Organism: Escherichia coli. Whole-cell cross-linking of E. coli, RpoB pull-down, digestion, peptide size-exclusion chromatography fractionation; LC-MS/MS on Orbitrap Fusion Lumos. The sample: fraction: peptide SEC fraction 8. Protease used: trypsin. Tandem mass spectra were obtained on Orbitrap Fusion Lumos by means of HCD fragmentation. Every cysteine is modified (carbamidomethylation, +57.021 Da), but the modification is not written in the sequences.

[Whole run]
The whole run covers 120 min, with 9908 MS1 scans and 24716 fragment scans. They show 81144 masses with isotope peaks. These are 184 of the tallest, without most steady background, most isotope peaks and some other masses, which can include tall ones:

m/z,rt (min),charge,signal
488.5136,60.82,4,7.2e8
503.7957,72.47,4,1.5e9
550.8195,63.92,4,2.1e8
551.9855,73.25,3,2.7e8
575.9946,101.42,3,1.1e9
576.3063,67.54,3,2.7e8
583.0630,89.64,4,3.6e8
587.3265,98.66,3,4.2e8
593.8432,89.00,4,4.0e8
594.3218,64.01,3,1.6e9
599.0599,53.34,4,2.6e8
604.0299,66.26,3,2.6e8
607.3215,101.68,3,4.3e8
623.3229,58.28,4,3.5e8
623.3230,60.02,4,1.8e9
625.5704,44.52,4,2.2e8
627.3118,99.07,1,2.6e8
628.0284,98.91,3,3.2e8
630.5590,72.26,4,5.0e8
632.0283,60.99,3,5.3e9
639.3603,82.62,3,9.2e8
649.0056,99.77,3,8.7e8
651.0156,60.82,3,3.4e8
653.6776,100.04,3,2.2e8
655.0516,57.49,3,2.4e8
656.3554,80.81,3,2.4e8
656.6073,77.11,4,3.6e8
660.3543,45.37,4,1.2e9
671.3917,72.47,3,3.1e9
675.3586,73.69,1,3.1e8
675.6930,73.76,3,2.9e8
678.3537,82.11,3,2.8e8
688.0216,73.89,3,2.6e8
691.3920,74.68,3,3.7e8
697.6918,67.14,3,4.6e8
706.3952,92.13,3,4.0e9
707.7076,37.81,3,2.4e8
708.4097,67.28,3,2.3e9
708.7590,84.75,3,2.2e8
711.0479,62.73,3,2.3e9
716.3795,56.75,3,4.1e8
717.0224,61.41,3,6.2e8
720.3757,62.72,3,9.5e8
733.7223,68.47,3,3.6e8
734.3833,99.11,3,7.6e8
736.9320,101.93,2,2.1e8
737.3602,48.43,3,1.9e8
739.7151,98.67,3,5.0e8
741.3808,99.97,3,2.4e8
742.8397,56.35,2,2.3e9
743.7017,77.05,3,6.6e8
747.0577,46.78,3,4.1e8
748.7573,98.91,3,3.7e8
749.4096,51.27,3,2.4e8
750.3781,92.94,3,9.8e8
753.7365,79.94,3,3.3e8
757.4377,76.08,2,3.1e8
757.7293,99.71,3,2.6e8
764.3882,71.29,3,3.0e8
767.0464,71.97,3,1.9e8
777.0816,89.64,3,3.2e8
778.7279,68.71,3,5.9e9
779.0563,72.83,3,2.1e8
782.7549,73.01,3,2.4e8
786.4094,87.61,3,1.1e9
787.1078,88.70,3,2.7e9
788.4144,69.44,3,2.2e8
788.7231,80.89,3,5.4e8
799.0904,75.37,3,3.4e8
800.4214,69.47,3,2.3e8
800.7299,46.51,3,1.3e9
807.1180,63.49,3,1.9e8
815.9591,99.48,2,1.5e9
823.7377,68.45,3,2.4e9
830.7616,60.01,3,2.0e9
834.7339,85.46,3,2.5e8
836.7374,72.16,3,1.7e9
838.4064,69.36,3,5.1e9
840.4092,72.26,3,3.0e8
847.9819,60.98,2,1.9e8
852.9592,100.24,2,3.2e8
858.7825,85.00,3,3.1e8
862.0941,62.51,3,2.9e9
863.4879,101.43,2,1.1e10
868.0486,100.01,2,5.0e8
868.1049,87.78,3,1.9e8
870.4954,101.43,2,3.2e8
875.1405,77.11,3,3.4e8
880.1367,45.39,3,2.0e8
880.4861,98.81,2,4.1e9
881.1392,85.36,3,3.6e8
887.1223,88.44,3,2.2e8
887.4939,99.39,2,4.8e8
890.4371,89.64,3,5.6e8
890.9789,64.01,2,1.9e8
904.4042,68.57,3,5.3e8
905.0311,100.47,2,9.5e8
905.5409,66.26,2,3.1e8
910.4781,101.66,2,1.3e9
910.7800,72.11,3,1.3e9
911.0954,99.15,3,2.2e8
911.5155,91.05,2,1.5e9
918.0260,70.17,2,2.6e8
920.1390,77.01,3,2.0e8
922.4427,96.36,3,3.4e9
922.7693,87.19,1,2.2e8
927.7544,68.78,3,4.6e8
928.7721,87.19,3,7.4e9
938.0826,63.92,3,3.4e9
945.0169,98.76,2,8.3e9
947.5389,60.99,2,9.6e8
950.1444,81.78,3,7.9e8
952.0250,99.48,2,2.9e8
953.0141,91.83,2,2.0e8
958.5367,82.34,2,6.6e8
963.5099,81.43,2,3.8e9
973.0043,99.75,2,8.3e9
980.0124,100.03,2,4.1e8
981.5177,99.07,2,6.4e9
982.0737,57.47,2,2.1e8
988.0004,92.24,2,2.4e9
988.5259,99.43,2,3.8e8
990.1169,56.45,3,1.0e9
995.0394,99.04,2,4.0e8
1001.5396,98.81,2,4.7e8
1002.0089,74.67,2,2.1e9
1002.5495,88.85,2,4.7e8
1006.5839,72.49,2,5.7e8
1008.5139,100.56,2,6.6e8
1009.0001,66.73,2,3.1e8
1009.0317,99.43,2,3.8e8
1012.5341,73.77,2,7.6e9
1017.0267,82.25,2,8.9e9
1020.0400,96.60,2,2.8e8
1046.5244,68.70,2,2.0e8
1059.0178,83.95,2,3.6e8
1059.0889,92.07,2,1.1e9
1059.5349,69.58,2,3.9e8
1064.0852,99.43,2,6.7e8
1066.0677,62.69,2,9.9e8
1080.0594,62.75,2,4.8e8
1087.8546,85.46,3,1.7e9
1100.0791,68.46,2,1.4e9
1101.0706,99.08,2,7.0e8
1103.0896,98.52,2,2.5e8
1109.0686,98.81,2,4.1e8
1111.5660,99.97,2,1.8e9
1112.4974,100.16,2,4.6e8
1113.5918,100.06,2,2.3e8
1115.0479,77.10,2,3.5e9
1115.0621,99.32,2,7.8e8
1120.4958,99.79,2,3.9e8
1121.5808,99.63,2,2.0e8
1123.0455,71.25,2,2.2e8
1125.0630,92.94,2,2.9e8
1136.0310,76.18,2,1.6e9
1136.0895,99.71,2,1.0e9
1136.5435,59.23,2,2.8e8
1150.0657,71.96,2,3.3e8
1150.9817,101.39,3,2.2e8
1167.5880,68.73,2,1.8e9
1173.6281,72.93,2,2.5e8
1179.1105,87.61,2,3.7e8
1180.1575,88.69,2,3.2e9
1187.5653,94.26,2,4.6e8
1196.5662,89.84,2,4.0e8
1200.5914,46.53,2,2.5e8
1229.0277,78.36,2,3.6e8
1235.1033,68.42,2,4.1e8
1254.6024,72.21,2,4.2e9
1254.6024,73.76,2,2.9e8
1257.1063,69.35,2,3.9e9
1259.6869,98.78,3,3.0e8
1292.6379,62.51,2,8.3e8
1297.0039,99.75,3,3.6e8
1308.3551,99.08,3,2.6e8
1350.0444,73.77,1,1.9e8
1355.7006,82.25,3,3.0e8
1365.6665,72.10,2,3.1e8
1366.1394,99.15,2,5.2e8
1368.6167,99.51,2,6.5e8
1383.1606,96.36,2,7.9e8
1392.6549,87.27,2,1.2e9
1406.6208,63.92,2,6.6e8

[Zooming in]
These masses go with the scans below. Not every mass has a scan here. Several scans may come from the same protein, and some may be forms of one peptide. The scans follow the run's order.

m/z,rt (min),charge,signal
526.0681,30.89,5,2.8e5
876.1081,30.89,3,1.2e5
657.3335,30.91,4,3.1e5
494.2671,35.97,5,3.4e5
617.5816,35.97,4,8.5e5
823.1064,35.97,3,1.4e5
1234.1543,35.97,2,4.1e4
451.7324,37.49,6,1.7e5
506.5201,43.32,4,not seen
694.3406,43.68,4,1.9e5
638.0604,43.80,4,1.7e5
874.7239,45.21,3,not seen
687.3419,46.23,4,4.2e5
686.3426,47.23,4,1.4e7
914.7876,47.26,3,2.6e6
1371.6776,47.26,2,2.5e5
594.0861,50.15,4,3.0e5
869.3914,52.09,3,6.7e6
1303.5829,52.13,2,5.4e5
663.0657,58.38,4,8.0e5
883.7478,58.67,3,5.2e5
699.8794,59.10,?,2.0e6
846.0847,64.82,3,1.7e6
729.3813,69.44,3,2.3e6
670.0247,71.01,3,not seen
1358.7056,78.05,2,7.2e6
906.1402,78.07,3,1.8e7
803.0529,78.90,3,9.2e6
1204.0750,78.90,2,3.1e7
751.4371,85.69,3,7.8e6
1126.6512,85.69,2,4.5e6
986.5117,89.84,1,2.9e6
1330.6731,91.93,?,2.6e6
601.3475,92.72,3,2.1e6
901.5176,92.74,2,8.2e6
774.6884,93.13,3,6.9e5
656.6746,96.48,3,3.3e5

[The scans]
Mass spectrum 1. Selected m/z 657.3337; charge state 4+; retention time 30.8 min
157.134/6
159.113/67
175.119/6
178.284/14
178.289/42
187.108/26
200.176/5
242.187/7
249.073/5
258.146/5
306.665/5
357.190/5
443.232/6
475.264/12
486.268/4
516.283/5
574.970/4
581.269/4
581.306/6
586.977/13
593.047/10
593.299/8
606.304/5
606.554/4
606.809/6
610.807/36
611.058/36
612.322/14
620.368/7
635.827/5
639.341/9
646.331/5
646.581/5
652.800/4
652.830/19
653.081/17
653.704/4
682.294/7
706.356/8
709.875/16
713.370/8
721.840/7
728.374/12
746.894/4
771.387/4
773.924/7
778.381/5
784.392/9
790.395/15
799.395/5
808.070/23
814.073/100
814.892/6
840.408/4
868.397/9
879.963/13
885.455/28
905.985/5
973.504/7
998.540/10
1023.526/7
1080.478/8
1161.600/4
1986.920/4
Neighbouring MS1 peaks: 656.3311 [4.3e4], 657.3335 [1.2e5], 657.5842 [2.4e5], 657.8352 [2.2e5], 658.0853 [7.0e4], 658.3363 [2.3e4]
Match: SVAGEHTWPDKGSLYIATTHTQAR - near certain
From: HTH-type transcriptional regulator CysB (cysB, P0A9F5)
Matched peaks:
ion	m/z
a2	159.113
y1	175.119
b2	187.108
b3	258.146
y5^2	306.665
y6^2	357.190
y8^2	443.232
y4	475.264
y14^3	516.283
b6	581.269
y10^2	581.306
y16^3	586.977
y21^4	593.047
y21^4 13C	593.299
y22^4	610.807
y22^4 13C	611.058
y5	612.322
precursor-18^4	652.830
precursor-17^4	653.081
y13^2	709.875
y6	713.370
y19^3	728.374
y20^3	771.387
y14^2	773.924
y21^3	790.395
y22^3	814.073
b15^2	814.892
a8	840.408
b8	868.397
y16^2	879.963
y8	885.455
y9	998.540
y18^2	1023.526
b10	1080.478
y10	1161.600

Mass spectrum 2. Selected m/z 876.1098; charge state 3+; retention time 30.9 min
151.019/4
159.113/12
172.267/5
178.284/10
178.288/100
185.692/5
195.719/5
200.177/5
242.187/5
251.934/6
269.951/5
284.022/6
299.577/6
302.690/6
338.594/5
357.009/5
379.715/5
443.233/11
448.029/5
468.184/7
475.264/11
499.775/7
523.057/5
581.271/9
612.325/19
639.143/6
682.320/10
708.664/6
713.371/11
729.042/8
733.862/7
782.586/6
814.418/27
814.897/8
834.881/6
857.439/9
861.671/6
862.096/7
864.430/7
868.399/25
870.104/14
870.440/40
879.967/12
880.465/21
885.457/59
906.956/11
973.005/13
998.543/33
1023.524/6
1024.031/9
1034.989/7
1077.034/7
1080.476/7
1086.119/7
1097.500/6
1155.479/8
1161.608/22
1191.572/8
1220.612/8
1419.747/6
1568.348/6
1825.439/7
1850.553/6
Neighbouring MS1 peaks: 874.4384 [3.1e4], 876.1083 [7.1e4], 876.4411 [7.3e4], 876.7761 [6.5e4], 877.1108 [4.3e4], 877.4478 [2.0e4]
The same neutral mass as scan 1, in a different charge state and at about the same time. Recurring here: scan 1's y5, y6, y8, y8^2, y9, y10, y16^2 and y18^2.
Match: SVAGEHTWPDKGSLYIATTHTQAR - near certain
From: HTH-type transcriptional regulator CysB (cysB, P0A9F5)
Matched peaks:
ion	m/z
a2	159.113
y8^2	443.233
y4	475.264
y9^2	499.775
b6	581.271
y5	612.325
b7	682.320
y6	713.371
y7	814.418
b15^2	814.897
b8	868.399
precursor-18^3	870.104
precursor-17^3	870.440
y16^2	879.967
y16^2 13C	880.465
y8	885.457
b17^2	906.956
y17^2	973.005
y9	998.543
y18^2	1023.524
y18^2 13C	1024.031
b10	1080.476
y10	1161.608
y22^2	1220.612

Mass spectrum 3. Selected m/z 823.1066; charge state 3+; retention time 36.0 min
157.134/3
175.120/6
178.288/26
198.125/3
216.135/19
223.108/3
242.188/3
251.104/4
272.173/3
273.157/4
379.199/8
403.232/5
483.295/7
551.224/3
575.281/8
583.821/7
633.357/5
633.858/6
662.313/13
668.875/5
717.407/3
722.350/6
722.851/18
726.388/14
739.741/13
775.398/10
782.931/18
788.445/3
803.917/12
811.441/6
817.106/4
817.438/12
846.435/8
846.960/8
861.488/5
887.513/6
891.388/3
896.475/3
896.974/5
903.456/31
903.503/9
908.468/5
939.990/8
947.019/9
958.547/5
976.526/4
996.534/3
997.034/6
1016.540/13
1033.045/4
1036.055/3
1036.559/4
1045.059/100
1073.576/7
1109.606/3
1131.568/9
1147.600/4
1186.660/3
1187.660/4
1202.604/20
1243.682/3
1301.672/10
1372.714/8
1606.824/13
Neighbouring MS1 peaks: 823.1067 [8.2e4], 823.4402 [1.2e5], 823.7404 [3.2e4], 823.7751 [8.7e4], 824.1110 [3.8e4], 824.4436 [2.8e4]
Match: YSKPISGKPHAVADLGALSGDLDR - near certain
From: Probable acyltransferase FabY (fabY, P0ADQ4)
Matched peaks:
ion	m/z
y1	175.120
internal SK-18	198.125
internal SK	216.135
a2	223.108
b2	251.104
internal SGK	273.157
b3	379.199
y3	403.232
internal PISGK	483.295
y5	575.281
b11^2	583.821
b12^2	633.357
b12^2 13C	633.858
y6	662.313
b13^2	668.875
b14^2	726.388
y22^3	739.741
y7	775.398
b15^2	782.931
y16^2	803.917
b16^2	811.441
precursor-18^3	817.106
precursor-17^3	817.438
y8	846.435
b17^2	846.960
b8	861.488
y18^2	896.475
y18^2 13C	896.974
y9	903.456
b18^2	903.503
y19^2	939.990
b19^2	947.019
b9	958.547
y20^2	996.534
y20^2 13C	997.034
y10	1016.540
b21^2	1033.045
y21-18^2	1036.055
y21-18^2 13C	1036.559
y21^2	1045.059
y11	1131.568
y12	1202.604
y13	1301.672
y14	1372.714
y16	1606.824

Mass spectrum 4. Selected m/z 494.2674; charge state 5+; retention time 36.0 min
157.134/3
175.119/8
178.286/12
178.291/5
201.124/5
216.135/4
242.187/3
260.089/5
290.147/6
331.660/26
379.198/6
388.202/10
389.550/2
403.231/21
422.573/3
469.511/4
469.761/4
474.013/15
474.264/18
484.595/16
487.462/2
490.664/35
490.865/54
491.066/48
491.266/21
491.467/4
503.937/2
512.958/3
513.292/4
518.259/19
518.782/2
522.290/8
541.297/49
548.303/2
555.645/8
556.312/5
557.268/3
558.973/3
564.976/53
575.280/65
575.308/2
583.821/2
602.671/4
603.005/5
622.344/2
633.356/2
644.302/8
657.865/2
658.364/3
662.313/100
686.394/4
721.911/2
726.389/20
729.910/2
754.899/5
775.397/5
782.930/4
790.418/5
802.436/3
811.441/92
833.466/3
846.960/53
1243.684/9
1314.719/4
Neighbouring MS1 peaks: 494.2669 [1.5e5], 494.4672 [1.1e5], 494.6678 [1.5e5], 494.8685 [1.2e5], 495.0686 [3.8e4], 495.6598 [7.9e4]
The same neutral mass as scan 3, at another charge and at about the same time. The peaks in common include that scan's b15^2, b16^2, b17^2, y1, y3, y5, y6 and y7.
Match: YSKPISGKPHAVADLGALSGDLDR - near certain
From: Probable acyltransferase FabY (fabY, P0ADQ4)
Matched peaks:
ion	m/z
y1	175.119
internal IS	201.124
internal SK	216.135
internal SGD	260.089
y2	290.147
y6^2	331.660
b3	379.198
y7^2	388.202
b11^3	389.550
y3	403.231
b12^3	422.573
b14^3	484.595
precursor-18^5	490.664
precursor-17^5	490.865
precursor-17^5 13C	491.066
precursor-17^5 13C2	491.266
precursor-17^5 13C3	491.467
y4	518.259
b15^3	522.290
b16^3	541.297
b10^2	548.303
y5-18	557.268
b17^3	564.976
y5	575.280
b11-17^2	575.308
b11^2	583.821
b18^3	602.671
b18^3 13C	603.005
b12^2	633.356
y6-18	644.302
b6-18	658.364
y6	662.313
b14^2	726.389
y7	775.397
b15^2	782.930
b16-18^2	802.436
b16^2	811.441
b17^2	846.960

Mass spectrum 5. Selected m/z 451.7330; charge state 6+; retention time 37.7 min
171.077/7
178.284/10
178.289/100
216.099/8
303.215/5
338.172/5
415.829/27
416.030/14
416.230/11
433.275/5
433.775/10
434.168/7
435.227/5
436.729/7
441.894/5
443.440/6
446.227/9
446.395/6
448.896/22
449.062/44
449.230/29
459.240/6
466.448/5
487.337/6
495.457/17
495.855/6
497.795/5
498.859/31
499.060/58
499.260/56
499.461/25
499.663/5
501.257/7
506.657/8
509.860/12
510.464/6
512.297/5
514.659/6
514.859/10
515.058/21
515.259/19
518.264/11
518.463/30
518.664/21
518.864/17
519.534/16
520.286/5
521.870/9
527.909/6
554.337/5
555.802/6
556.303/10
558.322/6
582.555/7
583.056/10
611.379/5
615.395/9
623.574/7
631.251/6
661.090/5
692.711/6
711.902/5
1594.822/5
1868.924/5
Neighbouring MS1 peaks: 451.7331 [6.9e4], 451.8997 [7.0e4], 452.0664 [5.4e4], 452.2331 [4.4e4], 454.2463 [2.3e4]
Match: TNYDHPSAM(+15.99)DHSLLLEHLQALKR - very likely
From: Uridine kinase (udk, P0A8F6)
Matched peaks:
ion	m/z
b2	216.099
y2	303.215
y7^2	433.275
precursor-17^6	448.896
precursor-17^6 13C	449.062
precursor-17^6 13C2	449.230
y4	487.337
y8^2	497.795
y9^2	554.337
y14^3	558.322
y5	615.395
b5	631.251

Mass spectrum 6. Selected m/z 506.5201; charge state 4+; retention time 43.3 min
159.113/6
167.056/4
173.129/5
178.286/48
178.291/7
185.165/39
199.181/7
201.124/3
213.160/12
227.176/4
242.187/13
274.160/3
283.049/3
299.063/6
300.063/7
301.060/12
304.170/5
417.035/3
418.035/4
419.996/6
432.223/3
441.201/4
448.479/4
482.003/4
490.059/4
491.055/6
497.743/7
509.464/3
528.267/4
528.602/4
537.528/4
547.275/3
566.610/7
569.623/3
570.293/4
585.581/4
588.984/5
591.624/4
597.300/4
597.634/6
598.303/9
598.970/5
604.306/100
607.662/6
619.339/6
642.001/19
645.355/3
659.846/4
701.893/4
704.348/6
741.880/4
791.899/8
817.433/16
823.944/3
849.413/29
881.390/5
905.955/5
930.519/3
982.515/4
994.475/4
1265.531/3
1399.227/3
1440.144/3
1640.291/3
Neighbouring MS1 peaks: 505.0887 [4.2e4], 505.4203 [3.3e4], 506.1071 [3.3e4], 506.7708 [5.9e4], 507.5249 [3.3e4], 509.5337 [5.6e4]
Match: VIIDTYHNHILDEEAIK - near certain
From: Transcriptional regulator GadE (gadE, P63206)
Matched peaks:
ion	m/z
a2	185.165
internal II-28	199.181
b2	213.160
internal II	227.176
y2-18	242.187
y13^3	528.267
y13^3 13C	528.602
b9^2	547.275
y14^3	566.610
y15^3	604.306
y16^3	642.001
y11^2	659.846
y6	704.348
y13^2	791.899
y7	817.433
y14^2	849.413
y15^2	905.955
y8	930.519

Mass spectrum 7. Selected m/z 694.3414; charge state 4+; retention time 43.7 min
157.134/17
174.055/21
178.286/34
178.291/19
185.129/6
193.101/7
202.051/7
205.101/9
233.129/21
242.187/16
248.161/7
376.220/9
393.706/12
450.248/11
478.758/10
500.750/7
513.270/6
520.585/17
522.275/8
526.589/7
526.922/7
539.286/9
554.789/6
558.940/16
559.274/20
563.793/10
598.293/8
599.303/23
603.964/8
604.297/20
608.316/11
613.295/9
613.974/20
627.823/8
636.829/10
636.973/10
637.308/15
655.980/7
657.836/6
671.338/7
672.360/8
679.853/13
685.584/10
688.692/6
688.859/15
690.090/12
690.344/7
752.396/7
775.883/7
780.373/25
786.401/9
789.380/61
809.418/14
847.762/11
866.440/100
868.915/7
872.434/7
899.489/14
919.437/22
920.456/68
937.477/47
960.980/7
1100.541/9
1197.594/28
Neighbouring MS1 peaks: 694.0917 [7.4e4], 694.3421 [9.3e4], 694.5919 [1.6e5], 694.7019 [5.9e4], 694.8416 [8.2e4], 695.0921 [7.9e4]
Match: NHGHIINIGSTAGSW(+31.99)PYAGGNVYGATK - very likely
From: NADP-dependent 3-hydroxy acid dehydrogenase YdfG (ydfG, P39831)
Matched peaks:
ion	m/z
y2	248.161
y4	376.220
b7^2	393.706
b8^2	450.248
b9^2	478.758
b10-18^2	513.270
b10^2	522.275
b15^3	526.589
b15^3 13C	526.922
y5	539.286
b16^3	558.940
b5	559.274
b11-18^2	563.793
y12^2	599.303
b12^2	608.316
b17^3	613.295
b13-18^2	627.823
b13^2	636.829
b18^3	636.973
b18^3 13C	637.308
b19^3	655.980
b14-18^2	671.338
b6	672.360
precursor-17^4	690.090
precursor-17^4 13C	690.344
y7	752.396
b7	786.401
b15^2	789.380
y8	809.418
y9	866.440
b8	899.489
b17^2	919.437
y10-17	920.456
y10	937.477
y11	1100.541
y12	1197.594

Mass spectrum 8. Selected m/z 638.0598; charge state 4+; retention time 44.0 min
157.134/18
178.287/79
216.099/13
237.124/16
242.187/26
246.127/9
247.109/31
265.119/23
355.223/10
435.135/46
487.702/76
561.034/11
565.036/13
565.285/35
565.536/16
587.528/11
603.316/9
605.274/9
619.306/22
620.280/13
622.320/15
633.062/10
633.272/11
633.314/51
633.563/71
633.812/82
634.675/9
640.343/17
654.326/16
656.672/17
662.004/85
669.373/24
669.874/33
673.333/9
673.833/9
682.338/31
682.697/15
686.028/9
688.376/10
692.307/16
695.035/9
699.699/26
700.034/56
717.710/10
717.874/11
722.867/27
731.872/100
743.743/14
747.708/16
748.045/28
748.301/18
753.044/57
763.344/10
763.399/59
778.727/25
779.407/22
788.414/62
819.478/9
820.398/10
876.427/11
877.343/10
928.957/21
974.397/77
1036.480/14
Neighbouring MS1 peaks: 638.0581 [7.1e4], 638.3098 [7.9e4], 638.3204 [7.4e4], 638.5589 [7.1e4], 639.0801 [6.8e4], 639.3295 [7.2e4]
Match: ELREQVGDEHIGVIPEDCYYK - very likely
From: Uridine kinase (udk, P0A8F6)
Matched peaks:
ion	m/z
y3^2	237.124
y7^2	487.702
y4	633.272
b12-18^2	673.333
b12-18^2 13C	673.833
b12^2	682.338
b13-18^2	722.867
b13^2	731.872
y5	748.301
b14-18^2	779.407
b14^2	788.414
y6	877.343
y7	974.397

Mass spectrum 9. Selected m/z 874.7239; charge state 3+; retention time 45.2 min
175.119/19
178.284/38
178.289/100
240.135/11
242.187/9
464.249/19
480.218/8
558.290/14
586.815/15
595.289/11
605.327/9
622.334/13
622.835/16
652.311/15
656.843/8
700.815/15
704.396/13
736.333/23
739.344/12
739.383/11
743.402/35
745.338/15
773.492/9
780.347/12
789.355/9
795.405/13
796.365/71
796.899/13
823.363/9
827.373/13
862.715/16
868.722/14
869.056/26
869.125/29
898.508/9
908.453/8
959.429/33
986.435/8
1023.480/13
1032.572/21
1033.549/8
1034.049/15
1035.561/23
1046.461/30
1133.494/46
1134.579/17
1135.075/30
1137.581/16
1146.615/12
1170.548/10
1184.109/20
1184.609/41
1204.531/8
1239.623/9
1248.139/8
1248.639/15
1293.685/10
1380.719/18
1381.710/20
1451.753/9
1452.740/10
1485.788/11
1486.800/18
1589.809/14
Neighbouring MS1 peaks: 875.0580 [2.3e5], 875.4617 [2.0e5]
Match: EVQVSHEVDFM(+15.99)TASSYGSGMSTTR - near certain
From: Hypoxanthine phosphoribosyltransferase (hpt, P0A9M2)
Matched peaks:
ion	m/z
y1	175.119
y4	464.249
y9^2	480.218
y5	595.289
y6	652.311
b12-18^2	700.815
b13-18^2	736.333
y7	739.344
b13^2	745.338
b14-17^2	780.347
y8	796.365
b15-18^2	823.363
precursor-18^3	868.722
precursor-17^3	869.056
b8	908.453
y9	959.429
b9	1023.480
y10	1046.461
y11	1133.494
b10	1170.548
y12	1204.531
Further peaks fit a co-eluting peptide: KQVSDGVAHIHASFNNTIVTITDR, 3+, precursor 875.13. Ions: b5 558.290, y5 605.327, y6 704.396, y9 1032.572, b10 1035.561, y10 1146.615, y11 1293.685, y12 1380.719, y13 1451.753

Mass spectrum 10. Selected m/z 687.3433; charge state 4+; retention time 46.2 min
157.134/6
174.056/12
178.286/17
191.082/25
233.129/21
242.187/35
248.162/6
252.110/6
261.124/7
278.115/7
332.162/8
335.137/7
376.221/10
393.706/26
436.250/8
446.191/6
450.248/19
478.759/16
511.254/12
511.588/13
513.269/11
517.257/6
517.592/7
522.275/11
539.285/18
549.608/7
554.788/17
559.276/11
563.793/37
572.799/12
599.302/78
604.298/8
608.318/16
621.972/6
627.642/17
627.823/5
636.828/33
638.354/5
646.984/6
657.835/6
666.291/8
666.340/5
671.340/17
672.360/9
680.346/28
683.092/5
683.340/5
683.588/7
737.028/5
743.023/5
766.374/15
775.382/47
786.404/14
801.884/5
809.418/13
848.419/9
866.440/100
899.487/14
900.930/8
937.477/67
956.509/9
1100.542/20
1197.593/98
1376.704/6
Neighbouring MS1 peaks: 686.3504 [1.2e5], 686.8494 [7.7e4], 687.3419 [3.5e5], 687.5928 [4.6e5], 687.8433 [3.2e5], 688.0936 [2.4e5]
Relative to scan 7, this peptide measures about 27.99 Da lighter. Recurring here: that scan's y4, y5, y8, y9, y10, y11, y12 and y12^2. Moved by the same mass, divided by the ion's charge: that scan's b15^2 to 775.382, b15^3 to 517.257, b16^3 to 549.608, b18^3 to 627.642.
Match: NHGHIINIGSTAGSW(+3.99)PYAGGNVYGATK - very likely
From: NADP-dependent 3-hydroxy acid dehydrogenase YdfG (ydfG, P39831)
Matched peaks:
ion	m/z
internal PY-28	233.129
y2	248.162
b2	252.110
internal PY	261.124
internal SW(+3.99)	278.115
internal PYA	332.162
internal GSW(+3.99)	335.137
y4	376.221
b7^2	393.706
b4	446.191
b8^2	450.248
b9^2	478.759
b10-18^2	513.269
b15^3	517.257
b15^3 13C	517.592
b10^2	522.275
y5	539.285
b16^3	549.608
b5	559.276
b11-18^2	563.793
b11^2	572.799
y12^2	599.302
b12^2	608.318
b18^3	627.642
b13-18^2	627.823
b13^2	636.828
y6	638.354
b14-18^2	671.340
b6	672.360
b14^2	680.346
precursor-17^4	683.092
precursor-17^4 13C	683.340
precursor-17^4 13C2	683.588
b15^2	775.382
b7	786.404
y16^2	801.884
y8	809.418
y9	866.440
b8	899.487
y10	937.477
b9	956.509
y11	1100.542
y12	1197.593

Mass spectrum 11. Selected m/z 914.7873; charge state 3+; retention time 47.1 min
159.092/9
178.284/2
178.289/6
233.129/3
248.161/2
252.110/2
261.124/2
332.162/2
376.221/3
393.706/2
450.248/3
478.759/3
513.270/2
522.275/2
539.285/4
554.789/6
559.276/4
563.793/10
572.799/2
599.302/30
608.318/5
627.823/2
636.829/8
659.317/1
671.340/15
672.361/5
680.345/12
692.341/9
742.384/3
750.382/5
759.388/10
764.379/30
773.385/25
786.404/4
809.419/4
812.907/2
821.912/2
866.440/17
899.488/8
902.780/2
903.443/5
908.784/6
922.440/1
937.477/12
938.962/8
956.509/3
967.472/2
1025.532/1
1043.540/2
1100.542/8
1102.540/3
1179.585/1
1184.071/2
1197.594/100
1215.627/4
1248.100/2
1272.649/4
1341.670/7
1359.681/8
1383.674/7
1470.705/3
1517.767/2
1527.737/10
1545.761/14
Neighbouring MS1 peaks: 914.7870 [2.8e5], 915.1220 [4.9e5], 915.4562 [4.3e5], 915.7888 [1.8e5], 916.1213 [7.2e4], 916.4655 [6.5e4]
Relative to scan 10, this peptide measures about 4.00 Da lighter. Shared peaks include scan 10's y4, y5, y8, y9, y10, y11, y12 and y12^2. Moved by the same mass, divided by the ion's charge: scan 10's b15^2 to 773.385.
Match: NHGHIINIGSTAGSWPYAGGNVYGATK - near certain
From: NADP-dependent 3-hydroxy acid dehydrogenase YdfG (ydfG, P39831)
Matched peaks:
ion	m/z
immonium W	159.092
internal PY-28	233.129
y2	248.161
b2	252.110
internal PY	261.124
internal PYA	332.162
y4	376.221
b7^2	393.706
b8^2	450.248
b9^2	478.759
b10-18^2	513.270
b10^2	522.275
y5	539.285
b5	559.276
b11-18^2	563.793
b11^2	572.799
y12^2	599.302
b12^2	608.318
b13-18^2	627.823
b13^2	636.829
b14-18^2	671.340
b6	672.361
b14^2	680.345
y13^2	692.341
b15^2	773.385
b7	786.404
y8	809.419
b16-18^2	812.907
b16^2	821.912
y9	866.440
b8	899.488
b17^2	903.443
precursor-18^3	908.784
y19^2	922.440
y10	937.477
b18^2	938.962
b9	956.509
b19^2	967.472
b10-18	1025.532
b10	1043.540
y11	1100.542
b22^2	1102.540
y12-18	1179.585
b23^2	1184.071
y12	1197.594
b12	1215.627
b25^2	1248.100
b13	1272.649
b14-18	1341.670
b14	1359.681
y13	1383.674
y14	1470.705
a15	1517.767
y15	1527.737
b15	1545.761

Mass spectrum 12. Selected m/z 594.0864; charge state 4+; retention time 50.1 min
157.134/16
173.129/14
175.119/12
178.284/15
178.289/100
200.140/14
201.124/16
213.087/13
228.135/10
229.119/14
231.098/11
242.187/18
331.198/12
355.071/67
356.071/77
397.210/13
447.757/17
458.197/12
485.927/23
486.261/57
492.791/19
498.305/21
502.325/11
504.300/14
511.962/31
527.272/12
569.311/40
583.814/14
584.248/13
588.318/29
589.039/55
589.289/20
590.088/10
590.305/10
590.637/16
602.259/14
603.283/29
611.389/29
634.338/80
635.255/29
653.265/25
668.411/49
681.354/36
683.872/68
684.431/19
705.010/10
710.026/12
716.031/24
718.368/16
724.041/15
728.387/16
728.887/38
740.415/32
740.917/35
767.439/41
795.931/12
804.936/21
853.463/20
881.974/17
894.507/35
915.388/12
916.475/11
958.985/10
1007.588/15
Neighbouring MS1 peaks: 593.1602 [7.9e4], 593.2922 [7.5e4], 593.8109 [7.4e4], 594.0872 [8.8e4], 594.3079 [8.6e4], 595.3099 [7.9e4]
Match: IRDIIGPELVTLHNLKDDSPK - near certain
From: Flavodoxin 2 (fldB, P0ABY6)
Matched peaks:
ion	m/z
y3	331.198
internal IGPE	397.210
b8^2	447.757
b4	498.305
b9^2	504.300
y9^2	527.272
y15^3	569.311
y10^2	583.814
y16^3	588.318
b5	611.389
y11^2	634.338
b6	668.411
y12^2	683.872
y13^2	740.415
y13^2 13C	740.917
y14-18^2	795.931
y14^2	804.936
y15^2	853.463
y16^2	881.974
b8	894.507
y8	916.475
b9	1007.588

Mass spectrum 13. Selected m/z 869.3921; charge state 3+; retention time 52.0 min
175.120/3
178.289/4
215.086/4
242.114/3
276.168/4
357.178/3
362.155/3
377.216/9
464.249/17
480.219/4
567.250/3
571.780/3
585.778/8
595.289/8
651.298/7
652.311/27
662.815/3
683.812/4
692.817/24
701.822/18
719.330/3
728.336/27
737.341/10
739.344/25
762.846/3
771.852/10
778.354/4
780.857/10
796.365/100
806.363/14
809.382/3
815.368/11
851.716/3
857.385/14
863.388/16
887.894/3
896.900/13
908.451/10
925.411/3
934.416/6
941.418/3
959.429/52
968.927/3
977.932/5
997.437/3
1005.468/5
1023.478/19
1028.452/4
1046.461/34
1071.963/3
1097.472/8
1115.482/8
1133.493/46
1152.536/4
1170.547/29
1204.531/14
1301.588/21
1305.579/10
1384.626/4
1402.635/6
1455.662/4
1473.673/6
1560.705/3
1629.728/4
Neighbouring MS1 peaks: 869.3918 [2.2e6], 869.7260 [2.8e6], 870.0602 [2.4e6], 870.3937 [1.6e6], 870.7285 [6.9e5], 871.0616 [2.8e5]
Compared with scan 9, this peptide measures about 16.00 Da lighter. The peaks in common include that scan's y6, y7, y8, y9, y9^2, y10, y11 and y12. Moved by the same mass, divided by the ion's charge: that scan's b13^2 to 737.341.
Match: EVQVSHEVDFMTASSYGSGMSTTR - near certain
From: Hypoxanthine phosphoribosyltransferase (hpt, P0A9M2)
Matched peaks:
ion	m/z
y1	175.120
y2	276.168
b3	357.178
y3	377.216
y4	464.249
y9^2	480.219
y11^2	567.250
b10^2	585.778
y5	595.289
b11^2	651.298
y6	652.311
b12-18^2	692.817
b12^2	701.822
b13-18^2	728.336
b13^2	737.341
y7	739.344
b14-18^2	771.852
y8-18	778.354
b14^2	780.857
y8	796.365
b7	809.382
b15-18^2	815.368
precursor-18^3	863.388
b16-18^2	896.900
b8	908.451
b17-18^2	925.411
b17^2	934.416
y9-18	941.418
y9	959.429
b18-18^2	968.927
b18^2	977.932
b19-18^2	997.437
b9-18	1005.468
b9	1023.478
y10-18	1028.452
y10	1046.461
b20^2	1071.963
b21^2	1115.482
y11	1133.493
b10-18	1152.536
b10	1170.547
y12	1204.531
b11	1301.588
y13	1305.579
b12-18	1384.626
b12	1402.635
b13-18	1455.662
b13	1473.673
b14	1560.705
b15-18	1629.728

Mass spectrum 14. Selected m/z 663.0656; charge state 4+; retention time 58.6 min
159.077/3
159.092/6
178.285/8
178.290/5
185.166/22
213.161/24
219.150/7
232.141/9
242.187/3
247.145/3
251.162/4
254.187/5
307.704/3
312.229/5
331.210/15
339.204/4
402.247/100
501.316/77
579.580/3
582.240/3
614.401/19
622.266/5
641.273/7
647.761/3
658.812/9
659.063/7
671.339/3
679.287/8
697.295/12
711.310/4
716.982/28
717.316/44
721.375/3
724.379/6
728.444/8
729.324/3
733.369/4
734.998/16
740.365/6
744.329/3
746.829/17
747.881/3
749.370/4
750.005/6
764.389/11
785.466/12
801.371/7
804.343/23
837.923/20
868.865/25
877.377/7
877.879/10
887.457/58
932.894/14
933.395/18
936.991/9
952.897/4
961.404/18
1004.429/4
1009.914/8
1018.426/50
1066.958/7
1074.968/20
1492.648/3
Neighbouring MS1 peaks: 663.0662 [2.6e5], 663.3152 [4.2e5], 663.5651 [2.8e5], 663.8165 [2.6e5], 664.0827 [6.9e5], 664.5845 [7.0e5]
Match: DAWDAMAHHQMVVDEQGNLVAVGR - near certain
From: Probable acyltransferase FabY (fabY, P0ADQ4)
Matched peaks:
ion	m/z
a2	159.077
immonium W	159.092
internal LV-28	185.166
internal LV	213.161
y2	232.141
y5^2	251.162
y6^2	307.704
y3	331.210
y4	402.247
y5	501.316
b15^3	579.580
b10^2	582.240
y6	614.401
b16^3	622.266
b17^3	641.273
b11^2	647.761
precursor-17^4	658.812
precursor-17^4 13C	659.063
b18^3	679.287
b12^2	697.295
b19^3	716.982
b19^3 13C	717.316
y7	728.444
b13^2	746.829
b20^3	750.005
y8	785.466
b14^2	804.343
b15^2	868.865
b16^2	932.894
b16^2 13C	933.395
b17-17^2	952.897
b17^2	961.404
b18-17^2	1009.914
b18^2	1018.426
b19^2	1074.968
b13	1492.648

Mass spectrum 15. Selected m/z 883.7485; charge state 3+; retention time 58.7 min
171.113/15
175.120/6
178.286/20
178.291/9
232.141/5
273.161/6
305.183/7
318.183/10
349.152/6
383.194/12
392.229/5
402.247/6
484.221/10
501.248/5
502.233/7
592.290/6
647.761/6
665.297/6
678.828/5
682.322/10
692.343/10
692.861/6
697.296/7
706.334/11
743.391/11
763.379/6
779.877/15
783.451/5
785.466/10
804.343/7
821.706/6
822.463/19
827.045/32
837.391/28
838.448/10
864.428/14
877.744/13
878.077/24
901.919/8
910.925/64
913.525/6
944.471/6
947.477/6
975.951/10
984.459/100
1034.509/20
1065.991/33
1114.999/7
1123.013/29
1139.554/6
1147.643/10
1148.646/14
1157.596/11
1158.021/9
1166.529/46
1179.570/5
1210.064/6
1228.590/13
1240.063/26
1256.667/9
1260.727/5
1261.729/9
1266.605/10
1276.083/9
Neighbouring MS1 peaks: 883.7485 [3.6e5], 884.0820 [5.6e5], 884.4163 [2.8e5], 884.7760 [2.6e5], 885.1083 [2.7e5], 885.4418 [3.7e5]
The same neutral mass as scan 14, in a different charge state and at about the same time. The peaks in common include scan 14's b11^2, b12^2, b14^2, y2, y4 and y8.
Match: DAWDAMAHHQMVVDEQGNLVAVGR - very likely
From: Probable acyltransferase FabY (fabY, P0ADQ4)
Matched peaks:
ion	m/z
y1	175.120
y2	232.141
y4	402.247
b11^2	647.761
b12^2	697.296
y8	785.466
b14^2	804.343
precursor-18^3	877.744
precursor-17^3	878.077
y9	913.525
y11	1157.596
y12	1256.667

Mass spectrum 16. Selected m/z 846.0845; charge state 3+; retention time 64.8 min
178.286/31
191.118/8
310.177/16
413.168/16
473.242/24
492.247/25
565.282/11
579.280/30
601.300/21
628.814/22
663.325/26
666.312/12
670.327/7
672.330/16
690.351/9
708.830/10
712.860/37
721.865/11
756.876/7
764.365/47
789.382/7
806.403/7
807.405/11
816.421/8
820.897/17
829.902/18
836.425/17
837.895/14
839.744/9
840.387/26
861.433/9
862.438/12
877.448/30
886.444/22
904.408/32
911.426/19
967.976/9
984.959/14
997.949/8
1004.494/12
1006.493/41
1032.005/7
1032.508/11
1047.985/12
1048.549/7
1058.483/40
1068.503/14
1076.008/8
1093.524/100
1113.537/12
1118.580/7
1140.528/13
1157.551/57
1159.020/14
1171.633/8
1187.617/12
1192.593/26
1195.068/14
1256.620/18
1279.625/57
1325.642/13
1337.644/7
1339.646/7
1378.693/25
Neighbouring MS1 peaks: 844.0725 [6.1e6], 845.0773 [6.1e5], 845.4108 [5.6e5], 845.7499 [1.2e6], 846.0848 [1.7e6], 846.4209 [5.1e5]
Match: KEYAPAEDPGVVSVSEIYQYYK picked at isotope +1 - near certain
From: Transaldolase B (talB, P0A871)
Matched peaks:
ion	m/z
y2	310.177
internal PAED	413.168
y3	473.242
b4	492.247
b11^2	579.280
y4	601.300
b12^2	628.814
b13-18^2	663.325
b13^2	672.330
b14-18^2	712.860
b14^2	721.865
y5	764.365
b7	789.382
y14^2	816.421
b16-18^2	820.897
b16^2	829.902
precursor-18^3	839.744
y6	877.448
b17^2	886.444
b8	904.408
b18^2	967.976
y7	1006.493
b19^2	1032.005
b19^2 13C	1032.508
b10	1058.483
y8	1093.524
b20^2	1113.537
b11-17	1140.528
b11	1157.551
y9	1192.593
b21^2	1195.068
b12	1256.620
y10	1279.625
b13-18	1325.642
y11	1378.693

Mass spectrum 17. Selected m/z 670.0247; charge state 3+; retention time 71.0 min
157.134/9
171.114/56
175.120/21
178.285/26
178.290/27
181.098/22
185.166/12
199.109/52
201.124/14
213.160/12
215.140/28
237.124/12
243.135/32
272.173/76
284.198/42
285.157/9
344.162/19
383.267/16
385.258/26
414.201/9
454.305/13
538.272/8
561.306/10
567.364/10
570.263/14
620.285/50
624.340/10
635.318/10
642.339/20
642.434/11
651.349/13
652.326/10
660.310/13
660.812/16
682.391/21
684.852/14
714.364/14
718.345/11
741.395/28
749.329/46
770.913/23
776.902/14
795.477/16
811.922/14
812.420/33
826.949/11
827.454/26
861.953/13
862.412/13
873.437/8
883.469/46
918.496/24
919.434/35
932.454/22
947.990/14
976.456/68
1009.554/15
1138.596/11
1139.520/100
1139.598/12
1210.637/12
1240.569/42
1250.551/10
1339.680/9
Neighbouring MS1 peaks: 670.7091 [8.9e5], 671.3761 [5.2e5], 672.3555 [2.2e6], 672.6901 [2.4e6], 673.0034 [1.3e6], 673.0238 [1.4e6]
Match: IENGILVLEDINEHPFR - very likely
From: Murein tetrapeptide carboxypeptidase (ldcA, Q8XDJ8)
Matched peaks:
ion	m/z
y1	175.120
a2	215.140
b2	243.135
internal GIL	284.198
internal NGI	285.157
internal GILV	383.267
b4	414.201
y9-17^2	570.263
y10^2	635.318
y11^2	684.852
y12^2	741.395
y15^2	883.469
y16^2	947.990
y9-17	1139.520

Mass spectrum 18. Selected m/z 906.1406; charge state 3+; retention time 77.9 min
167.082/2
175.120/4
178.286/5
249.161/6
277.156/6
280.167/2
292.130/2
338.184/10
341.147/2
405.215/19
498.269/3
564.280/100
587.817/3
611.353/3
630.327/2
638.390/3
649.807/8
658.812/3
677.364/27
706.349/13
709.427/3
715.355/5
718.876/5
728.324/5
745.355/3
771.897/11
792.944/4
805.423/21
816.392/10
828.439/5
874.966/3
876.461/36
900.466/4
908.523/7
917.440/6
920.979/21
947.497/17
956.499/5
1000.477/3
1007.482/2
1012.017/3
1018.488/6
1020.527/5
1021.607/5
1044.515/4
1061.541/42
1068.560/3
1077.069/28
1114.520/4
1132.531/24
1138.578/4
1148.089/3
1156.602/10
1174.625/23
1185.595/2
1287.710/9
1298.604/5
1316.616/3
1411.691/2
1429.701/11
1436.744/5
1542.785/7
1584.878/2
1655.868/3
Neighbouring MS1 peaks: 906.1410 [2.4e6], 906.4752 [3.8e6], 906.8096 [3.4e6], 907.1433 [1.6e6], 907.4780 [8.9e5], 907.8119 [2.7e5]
Match: LYQPQDATTNPSLILNAAQIPEYR - near certain
From: Transaldolase B (talB, P0A871)
Matched peaks:
ion	m/z
y1	175.120
a2	249.161
b2	277.156
internal YQ	292.130
y2	338.184
internal PQD	341.147
b3	405.215
y4	564.280
y10^2	587.817
b5	630.327
internal PSLILN	638.390
y5	677.364
b6-17	728.324
b6	745.355
y14^2	792.944
y6	805.423
b7	816.392
y7	876.461
precursor-17^3	900.466
b8	917.440
y8	947.497
b9-18	1000.477
b9	1018.488
y9-17	1044.515
y9	1061.541
b10-18	1114.520
b10	1132.531
y21-17^2	1148.089
y21^2	1156.602
y10	1174.625
y11	1287.710
b12-18	1298.604
b12	1316.616
b13-18	1411.691
b13	1429.701
b14	1542.785
y14	1584.878
b15	1655.868

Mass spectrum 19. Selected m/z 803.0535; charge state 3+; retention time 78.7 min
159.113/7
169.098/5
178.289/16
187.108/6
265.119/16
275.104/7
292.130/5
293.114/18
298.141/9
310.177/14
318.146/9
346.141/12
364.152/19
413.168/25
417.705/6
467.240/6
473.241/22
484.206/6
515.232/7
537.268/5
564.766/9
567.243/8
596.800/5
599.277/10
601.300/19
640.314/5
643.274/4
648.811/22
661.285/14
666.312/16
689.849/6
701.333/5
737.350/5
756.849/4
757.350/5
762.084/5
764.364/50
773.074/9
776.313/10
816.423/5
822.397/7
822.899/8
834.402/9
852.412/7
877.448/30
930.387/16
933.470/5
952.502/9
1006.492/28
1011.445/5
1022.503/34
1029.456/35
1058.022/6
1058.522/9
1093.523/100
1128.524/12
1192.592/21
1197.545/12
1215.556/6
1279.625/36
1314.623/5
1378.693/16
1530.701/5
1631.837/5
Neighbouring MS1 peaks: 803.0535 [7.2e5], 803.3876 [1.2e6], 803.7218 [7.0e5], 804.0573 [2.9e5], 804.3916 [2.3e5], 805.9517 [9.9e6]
Match: EYAPAEDPGVVSVSEIYQYYK - near certain
From: Transaldolase B (talB, P0A871)
Matched peaks:
ion	m/z
internal VS-28	159.113
internal AP	169.098
internal VS	187.108
a2	265.119
b2-18	275.104
internal YQ	292.130
b2	293.114
internal PAE	298.141
y2	310.177
b3-18	346.141
b3	364.152
internal PAED	413.168
y3	473.241
internal PAEDPG	567.243
y9^2	596.800
y4	601.300
y10^2	640.314
b6-18	643.274
b6	661.285
y11^2	689.849
y5	764.364
b7	776.313
y14^2	816.423
y6	877.448
b9	930.387
y7	1006.492
b10-18	1011.445
y18^2	1022.503
b10	1029.456
y19^2	1058.022
y19^2 13C	1058.522
y8	1093.523
b11	1128.524
y9	1192.592
b12-18	1197.545
b12	1215.556
y10	1279.625
b13	1314.623
y11	1378.693
b15	1530.701
y14	1631.837

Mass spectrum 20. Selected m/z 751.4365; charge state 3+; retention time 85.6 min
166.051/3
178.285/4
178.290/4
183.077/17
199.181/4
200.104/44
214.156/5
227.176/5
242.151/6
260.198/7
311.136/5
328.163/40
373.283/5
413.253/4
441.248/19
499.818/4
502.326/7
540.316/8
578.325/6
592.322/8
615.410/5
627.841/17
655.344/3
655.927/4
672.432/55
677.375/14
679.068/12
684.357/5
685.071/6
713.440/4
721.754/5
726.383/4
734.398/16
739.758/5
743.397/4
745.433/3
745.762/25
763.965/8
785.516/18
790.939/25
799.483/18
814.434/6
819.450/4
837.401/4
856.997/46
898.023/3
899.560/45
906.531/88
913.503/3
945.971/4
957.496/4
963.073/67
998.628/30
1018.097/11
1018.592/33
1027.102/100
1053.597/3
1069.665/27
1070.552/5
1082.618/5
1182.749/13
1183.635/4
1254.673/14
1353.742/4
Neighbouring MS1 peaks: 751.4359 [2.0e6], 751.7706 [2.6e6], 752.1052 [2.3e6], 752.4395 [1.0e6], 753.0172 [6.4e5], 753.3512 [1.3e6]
Match: AQQIVDATDKLAVNIGLEILK - near certain
From: Transaldolase B (talB, P0A871)
Matched peaks:
ion	m/z
b2-17	183.077
internal IL-28	199.181
b2	200.104
internal QI-28	214.156
internal IL	227.176
internal QI	242.151
y2	260.198
b3-17	311.136
b3	328.163
y3	373.283
a4	413.253
b4	441.248
y9^2	499.818
y4	502.326
b5	540.316
b11^2	592.322
y5	615.410
b12^2	627.841
b6	655.344
y12^2	655.927
y6	672.432
b13^2	677.375
y19^3	685.071
y13^2	713.440
b7	726.383
b14^2	734.398
precursor-18^3	745.433
precursor-17^3	745.762
y14^2	763.965
y7	785.516
b15^2	790.939
y15^2	799.483
b16^2	819.450
y16^2	856.997
y17-17^2	898.023
y8	899.560
y17^2	906.531
y18^2	963.073
y9	998.628
y19-18^2	1018.097
y19-17^2	1018.592
y19^2	1027.102
b20^2	1053.597
y10	1069.665
b10	1070.552
y20-17^2	1082.618
y11	1182.749
b11	1183.635
b12	1254.673
b13	1353.742

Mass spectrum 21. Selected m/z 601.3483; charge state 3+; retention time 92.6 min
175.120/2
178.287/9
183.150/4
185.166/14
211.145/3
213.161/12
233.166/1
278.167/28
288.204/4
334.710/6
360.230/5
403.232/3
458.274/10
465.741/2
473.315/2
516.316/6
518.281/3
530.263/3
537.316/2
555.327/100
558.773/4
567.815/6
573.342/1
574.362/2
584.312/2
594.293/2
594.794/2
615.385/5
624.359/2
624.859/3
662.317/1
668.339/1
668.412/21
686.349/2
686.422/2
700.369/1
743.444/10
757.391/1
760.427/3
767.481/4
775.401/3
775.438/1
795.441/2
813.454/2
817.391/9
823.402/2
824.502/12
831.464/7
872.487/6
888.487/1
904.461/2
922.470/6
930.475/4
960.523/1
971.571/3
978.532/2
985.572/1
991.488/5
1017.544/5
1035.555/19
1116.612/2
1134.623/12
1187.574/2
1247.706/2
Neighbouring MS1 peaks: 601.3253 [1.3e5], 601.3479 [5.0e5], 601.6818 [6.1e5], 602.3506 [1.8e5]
Match: VIFLTADAFGVLPPVSR - near certain
From: Phosphoenolpyruvate carboxykinase (ATP) (pckA, Q8X733)
Matched peaks:
ion	m/z
y1	175.120
internal LP-28	183.150
a2	185.166
internal LP	211.145
b2	213.161
y5^2	278.167
y6^2	334.710
b3	360.230
y4	458.274
b4	473.315
y5-18	537.316
y5	555.327
b5	574.362
y6	668.412
b7	760.427
y7	767.481
y15^2	795.441
b8-18	813.454
y8	824.502
b8	831.464
b9-18	960.523
y9	971.571
b9	978.532
b10-18	1017.544
b10	1035.555
b11-18	1116.612
b11	1134.623
b12	1247.706

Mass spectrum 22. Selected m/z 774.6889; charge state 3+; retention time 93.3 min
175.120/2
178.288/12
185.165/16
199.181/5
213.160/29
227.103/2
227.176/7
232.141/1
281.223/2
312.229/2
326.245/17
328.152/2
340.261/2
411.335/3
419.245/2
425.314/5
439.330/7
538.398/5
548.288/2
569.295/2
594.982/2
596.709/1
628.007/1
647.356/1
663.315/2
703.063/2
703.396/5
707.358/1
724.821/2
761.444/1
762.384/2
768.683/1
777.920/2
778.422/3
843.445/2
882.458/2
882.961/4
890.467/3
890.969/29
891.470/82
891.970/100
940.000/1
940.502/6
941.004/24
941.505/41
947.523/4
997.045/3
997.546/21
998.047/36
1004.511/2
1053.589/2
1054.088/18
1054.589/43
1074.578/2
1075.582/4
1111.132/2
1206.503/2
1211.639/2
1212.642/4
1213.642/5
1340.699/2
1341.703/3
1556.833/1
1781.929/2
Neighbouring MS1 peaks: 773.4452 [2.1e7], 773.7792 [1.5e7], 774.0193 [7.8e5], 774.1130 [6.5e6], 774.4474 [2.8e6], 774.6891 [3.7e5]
Match: no reliable match
Some peaks fit a peptide that may have been co-isolated: VLIIVPETLQHQWLVEMLR, 3+, precursor 773.11. Ions: y1 175.120, b2 213.160, b3 326.245, y3 419.245, b4 439.330, b5 538.398, y4 548.288, y5 647.356, y8 1074.578, y9 1211.639

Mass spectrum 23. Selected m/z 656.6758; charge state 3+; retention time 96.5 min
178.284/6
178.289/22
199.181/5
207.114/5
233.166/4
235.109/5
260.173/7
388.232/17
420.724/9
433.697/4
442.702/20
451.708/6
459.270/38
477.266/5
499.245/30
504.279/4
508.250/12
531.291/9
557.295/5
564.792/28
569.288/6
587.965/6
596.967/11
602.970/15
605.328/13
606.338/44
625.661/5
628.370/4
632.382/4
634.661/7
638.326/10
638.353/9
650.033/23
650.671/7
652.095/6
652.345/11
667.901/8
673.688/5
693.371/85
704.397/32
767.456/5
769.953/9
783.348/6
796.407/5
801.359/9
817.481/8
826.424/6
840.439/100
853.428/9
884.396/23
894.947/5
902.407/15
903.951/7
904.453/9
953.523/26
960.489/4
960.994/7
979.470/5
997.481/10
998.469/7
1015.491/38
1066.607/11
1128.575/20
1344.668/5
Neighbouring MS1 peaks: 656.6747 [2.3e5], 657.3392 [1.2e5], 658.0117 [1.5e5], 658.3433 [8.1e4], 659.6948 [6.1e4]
Match: EGINCNLTLLFSFAQAR(+14.02) - very likely
From: Transaldolase B (talB, P0A871) (or a close relative)
Matched peaks:
ion	m/z
internal FS-28	207.114
internal FS	235.109
y2	260.173
y3	388.232
y7^2	420.724
y4	459.270
y8^2	477.266
y5	606.338
precursor-18^3	650.671
y6	693.371
b7-18	783.348
b7	801.359
y14-17^2	826.424
y7	840.439
b8-18	884.396
b8	902.407
y8	953.523
b9-18	997.481
b9-17	998.469
b9	1015.491
y9	1066.607
b10	1128.575
b12-18	1344.668

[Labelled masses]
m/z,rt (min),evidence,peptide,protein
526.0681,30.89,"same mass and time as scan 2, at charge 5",SVAGEHTWPDKGSLYIATTHTQAR,cysB
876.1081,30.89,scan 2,SVAGEHTWPDKGSLYIATTHTQAR,cysB
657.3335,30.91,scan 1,SVAGEHTWPDKGSLYIATTHTQAR,cysB
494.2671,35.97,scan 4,YSKPISGKPHAVADLGALSGDLDR,fabY
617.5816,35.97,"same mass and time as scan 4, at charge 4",YSKPISGKPHAVADLGALSGDLDR,fabY
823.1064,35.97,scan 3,YSKPISGKPHAVADLGALSGDLDR,fabY
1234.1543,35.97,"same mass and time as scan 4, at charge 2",YSKPISGKPHAVADLGALSGDLDR,fabY
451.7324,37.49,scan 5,TNYDHPSAM(+15.99)DHSLLLEHLQALKR,udk
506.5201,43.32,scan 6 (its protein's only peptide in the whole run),VIIDTYHNHILDEEAIK,gadE (rests on one peptide)
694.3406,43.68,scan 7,NHGHIINIGSTAGSW(+31.99)PYAGGNVYGATK,ydfG
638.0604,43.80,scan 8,ELREQVGDEHIGVIPEDCYYK,udk
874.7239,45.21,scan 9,EVQVSHEVDFM(+15.99)TASSYGSGMSTTR,hpt
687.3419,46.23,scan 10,NHGHIINIGSTAGSW(+3.99)PYAGGNVYGATK,ydfG
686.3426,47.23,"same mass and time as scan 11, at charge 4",NHGHIINIGSTAGSWPYAGGNVYGATK,ydfG
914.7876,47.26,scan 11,NHGHIINIGSTAGSWPYAGGNVYGATK,ydfG
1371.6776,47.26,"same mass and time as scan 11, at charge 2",NHGHIINIGSTAGSWPYAGGNVYGATK,ydfG
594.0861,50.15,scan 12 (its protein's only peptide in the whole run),IRDIIGPELVTLHNLKDDSPK,fldB (rests on one peptide)
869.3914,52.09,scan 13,EVQVSHEVDFMTASSYGSGMSTTR,hpt
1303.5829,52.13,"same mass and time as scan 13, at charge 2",EVQVSHEVDFMTASSYGSGMSTTR,hpt
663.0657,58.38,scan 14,DAWDAMAHHQMVVDEQGNLVAVGR,fabY
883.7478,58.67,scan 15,DAWDAMAHHQMVVDEQGNLVAVGR,fabY
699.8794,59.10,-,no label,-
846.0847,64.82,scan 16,KEYAPAEDPGVVSVSEIYQYYK picked at isotope +1,talB
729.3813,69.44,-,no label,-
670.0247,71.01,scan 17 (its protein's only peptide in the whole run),IENGILVLEDINEHPFR,ldcA (rests on one peptide)
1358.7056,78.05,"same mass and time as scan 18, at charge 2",LYQPQDATTNPSLILNAAQIPEYR,talB
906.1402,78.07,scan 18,LYQPQDATTNPSLILNAAQIPEYR,talB
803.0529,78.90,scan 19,EYAPAEDPGVVSVSEIYQYYK,talB
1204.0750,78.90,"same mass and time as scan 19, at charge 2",EYAPAEDPGVVSVSEIYQYYK,talB
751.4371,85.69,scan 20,AQQIVDATDKLAVNIGLEILK,talB
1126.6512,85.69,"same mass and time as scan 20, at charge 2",AQQIVDATDKLAVNIGLEILK,talB
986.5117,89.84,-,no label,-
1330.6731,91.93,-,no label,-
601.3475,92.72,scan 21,VIFLTADAFGVLPPVSR,pckA
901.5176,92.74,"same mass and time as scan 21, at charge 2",VIFLTADAFGVLPPVSR,pckA
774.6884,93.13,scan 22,no label,-
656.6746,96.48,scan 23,EGINCNLTLLFSFAQAR(+14.02),talB (or a close relative)

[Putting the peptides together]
- Scans 3, 4, 14 and 15: 2 peptides of Probable acyltransferase FabY (fabY, P0ADQ4). These scans cover residues 53-76 and 258-281 of its 329 residues.
- Scans 5 and 8: 2 peptides of Uridine kinase (udk, P0A8F6). These scans cover residues 31-51 and 64-86 of its 213 residues.
- Scans 16, 18, 19, 20 and 23: 5 peptides of Transaldolase B (talB, P0A871). These scans cover residues 26-49, 67-87, 149-165 and 193-214 of its 317 residues. 1 of the peptides could also come from a close relative.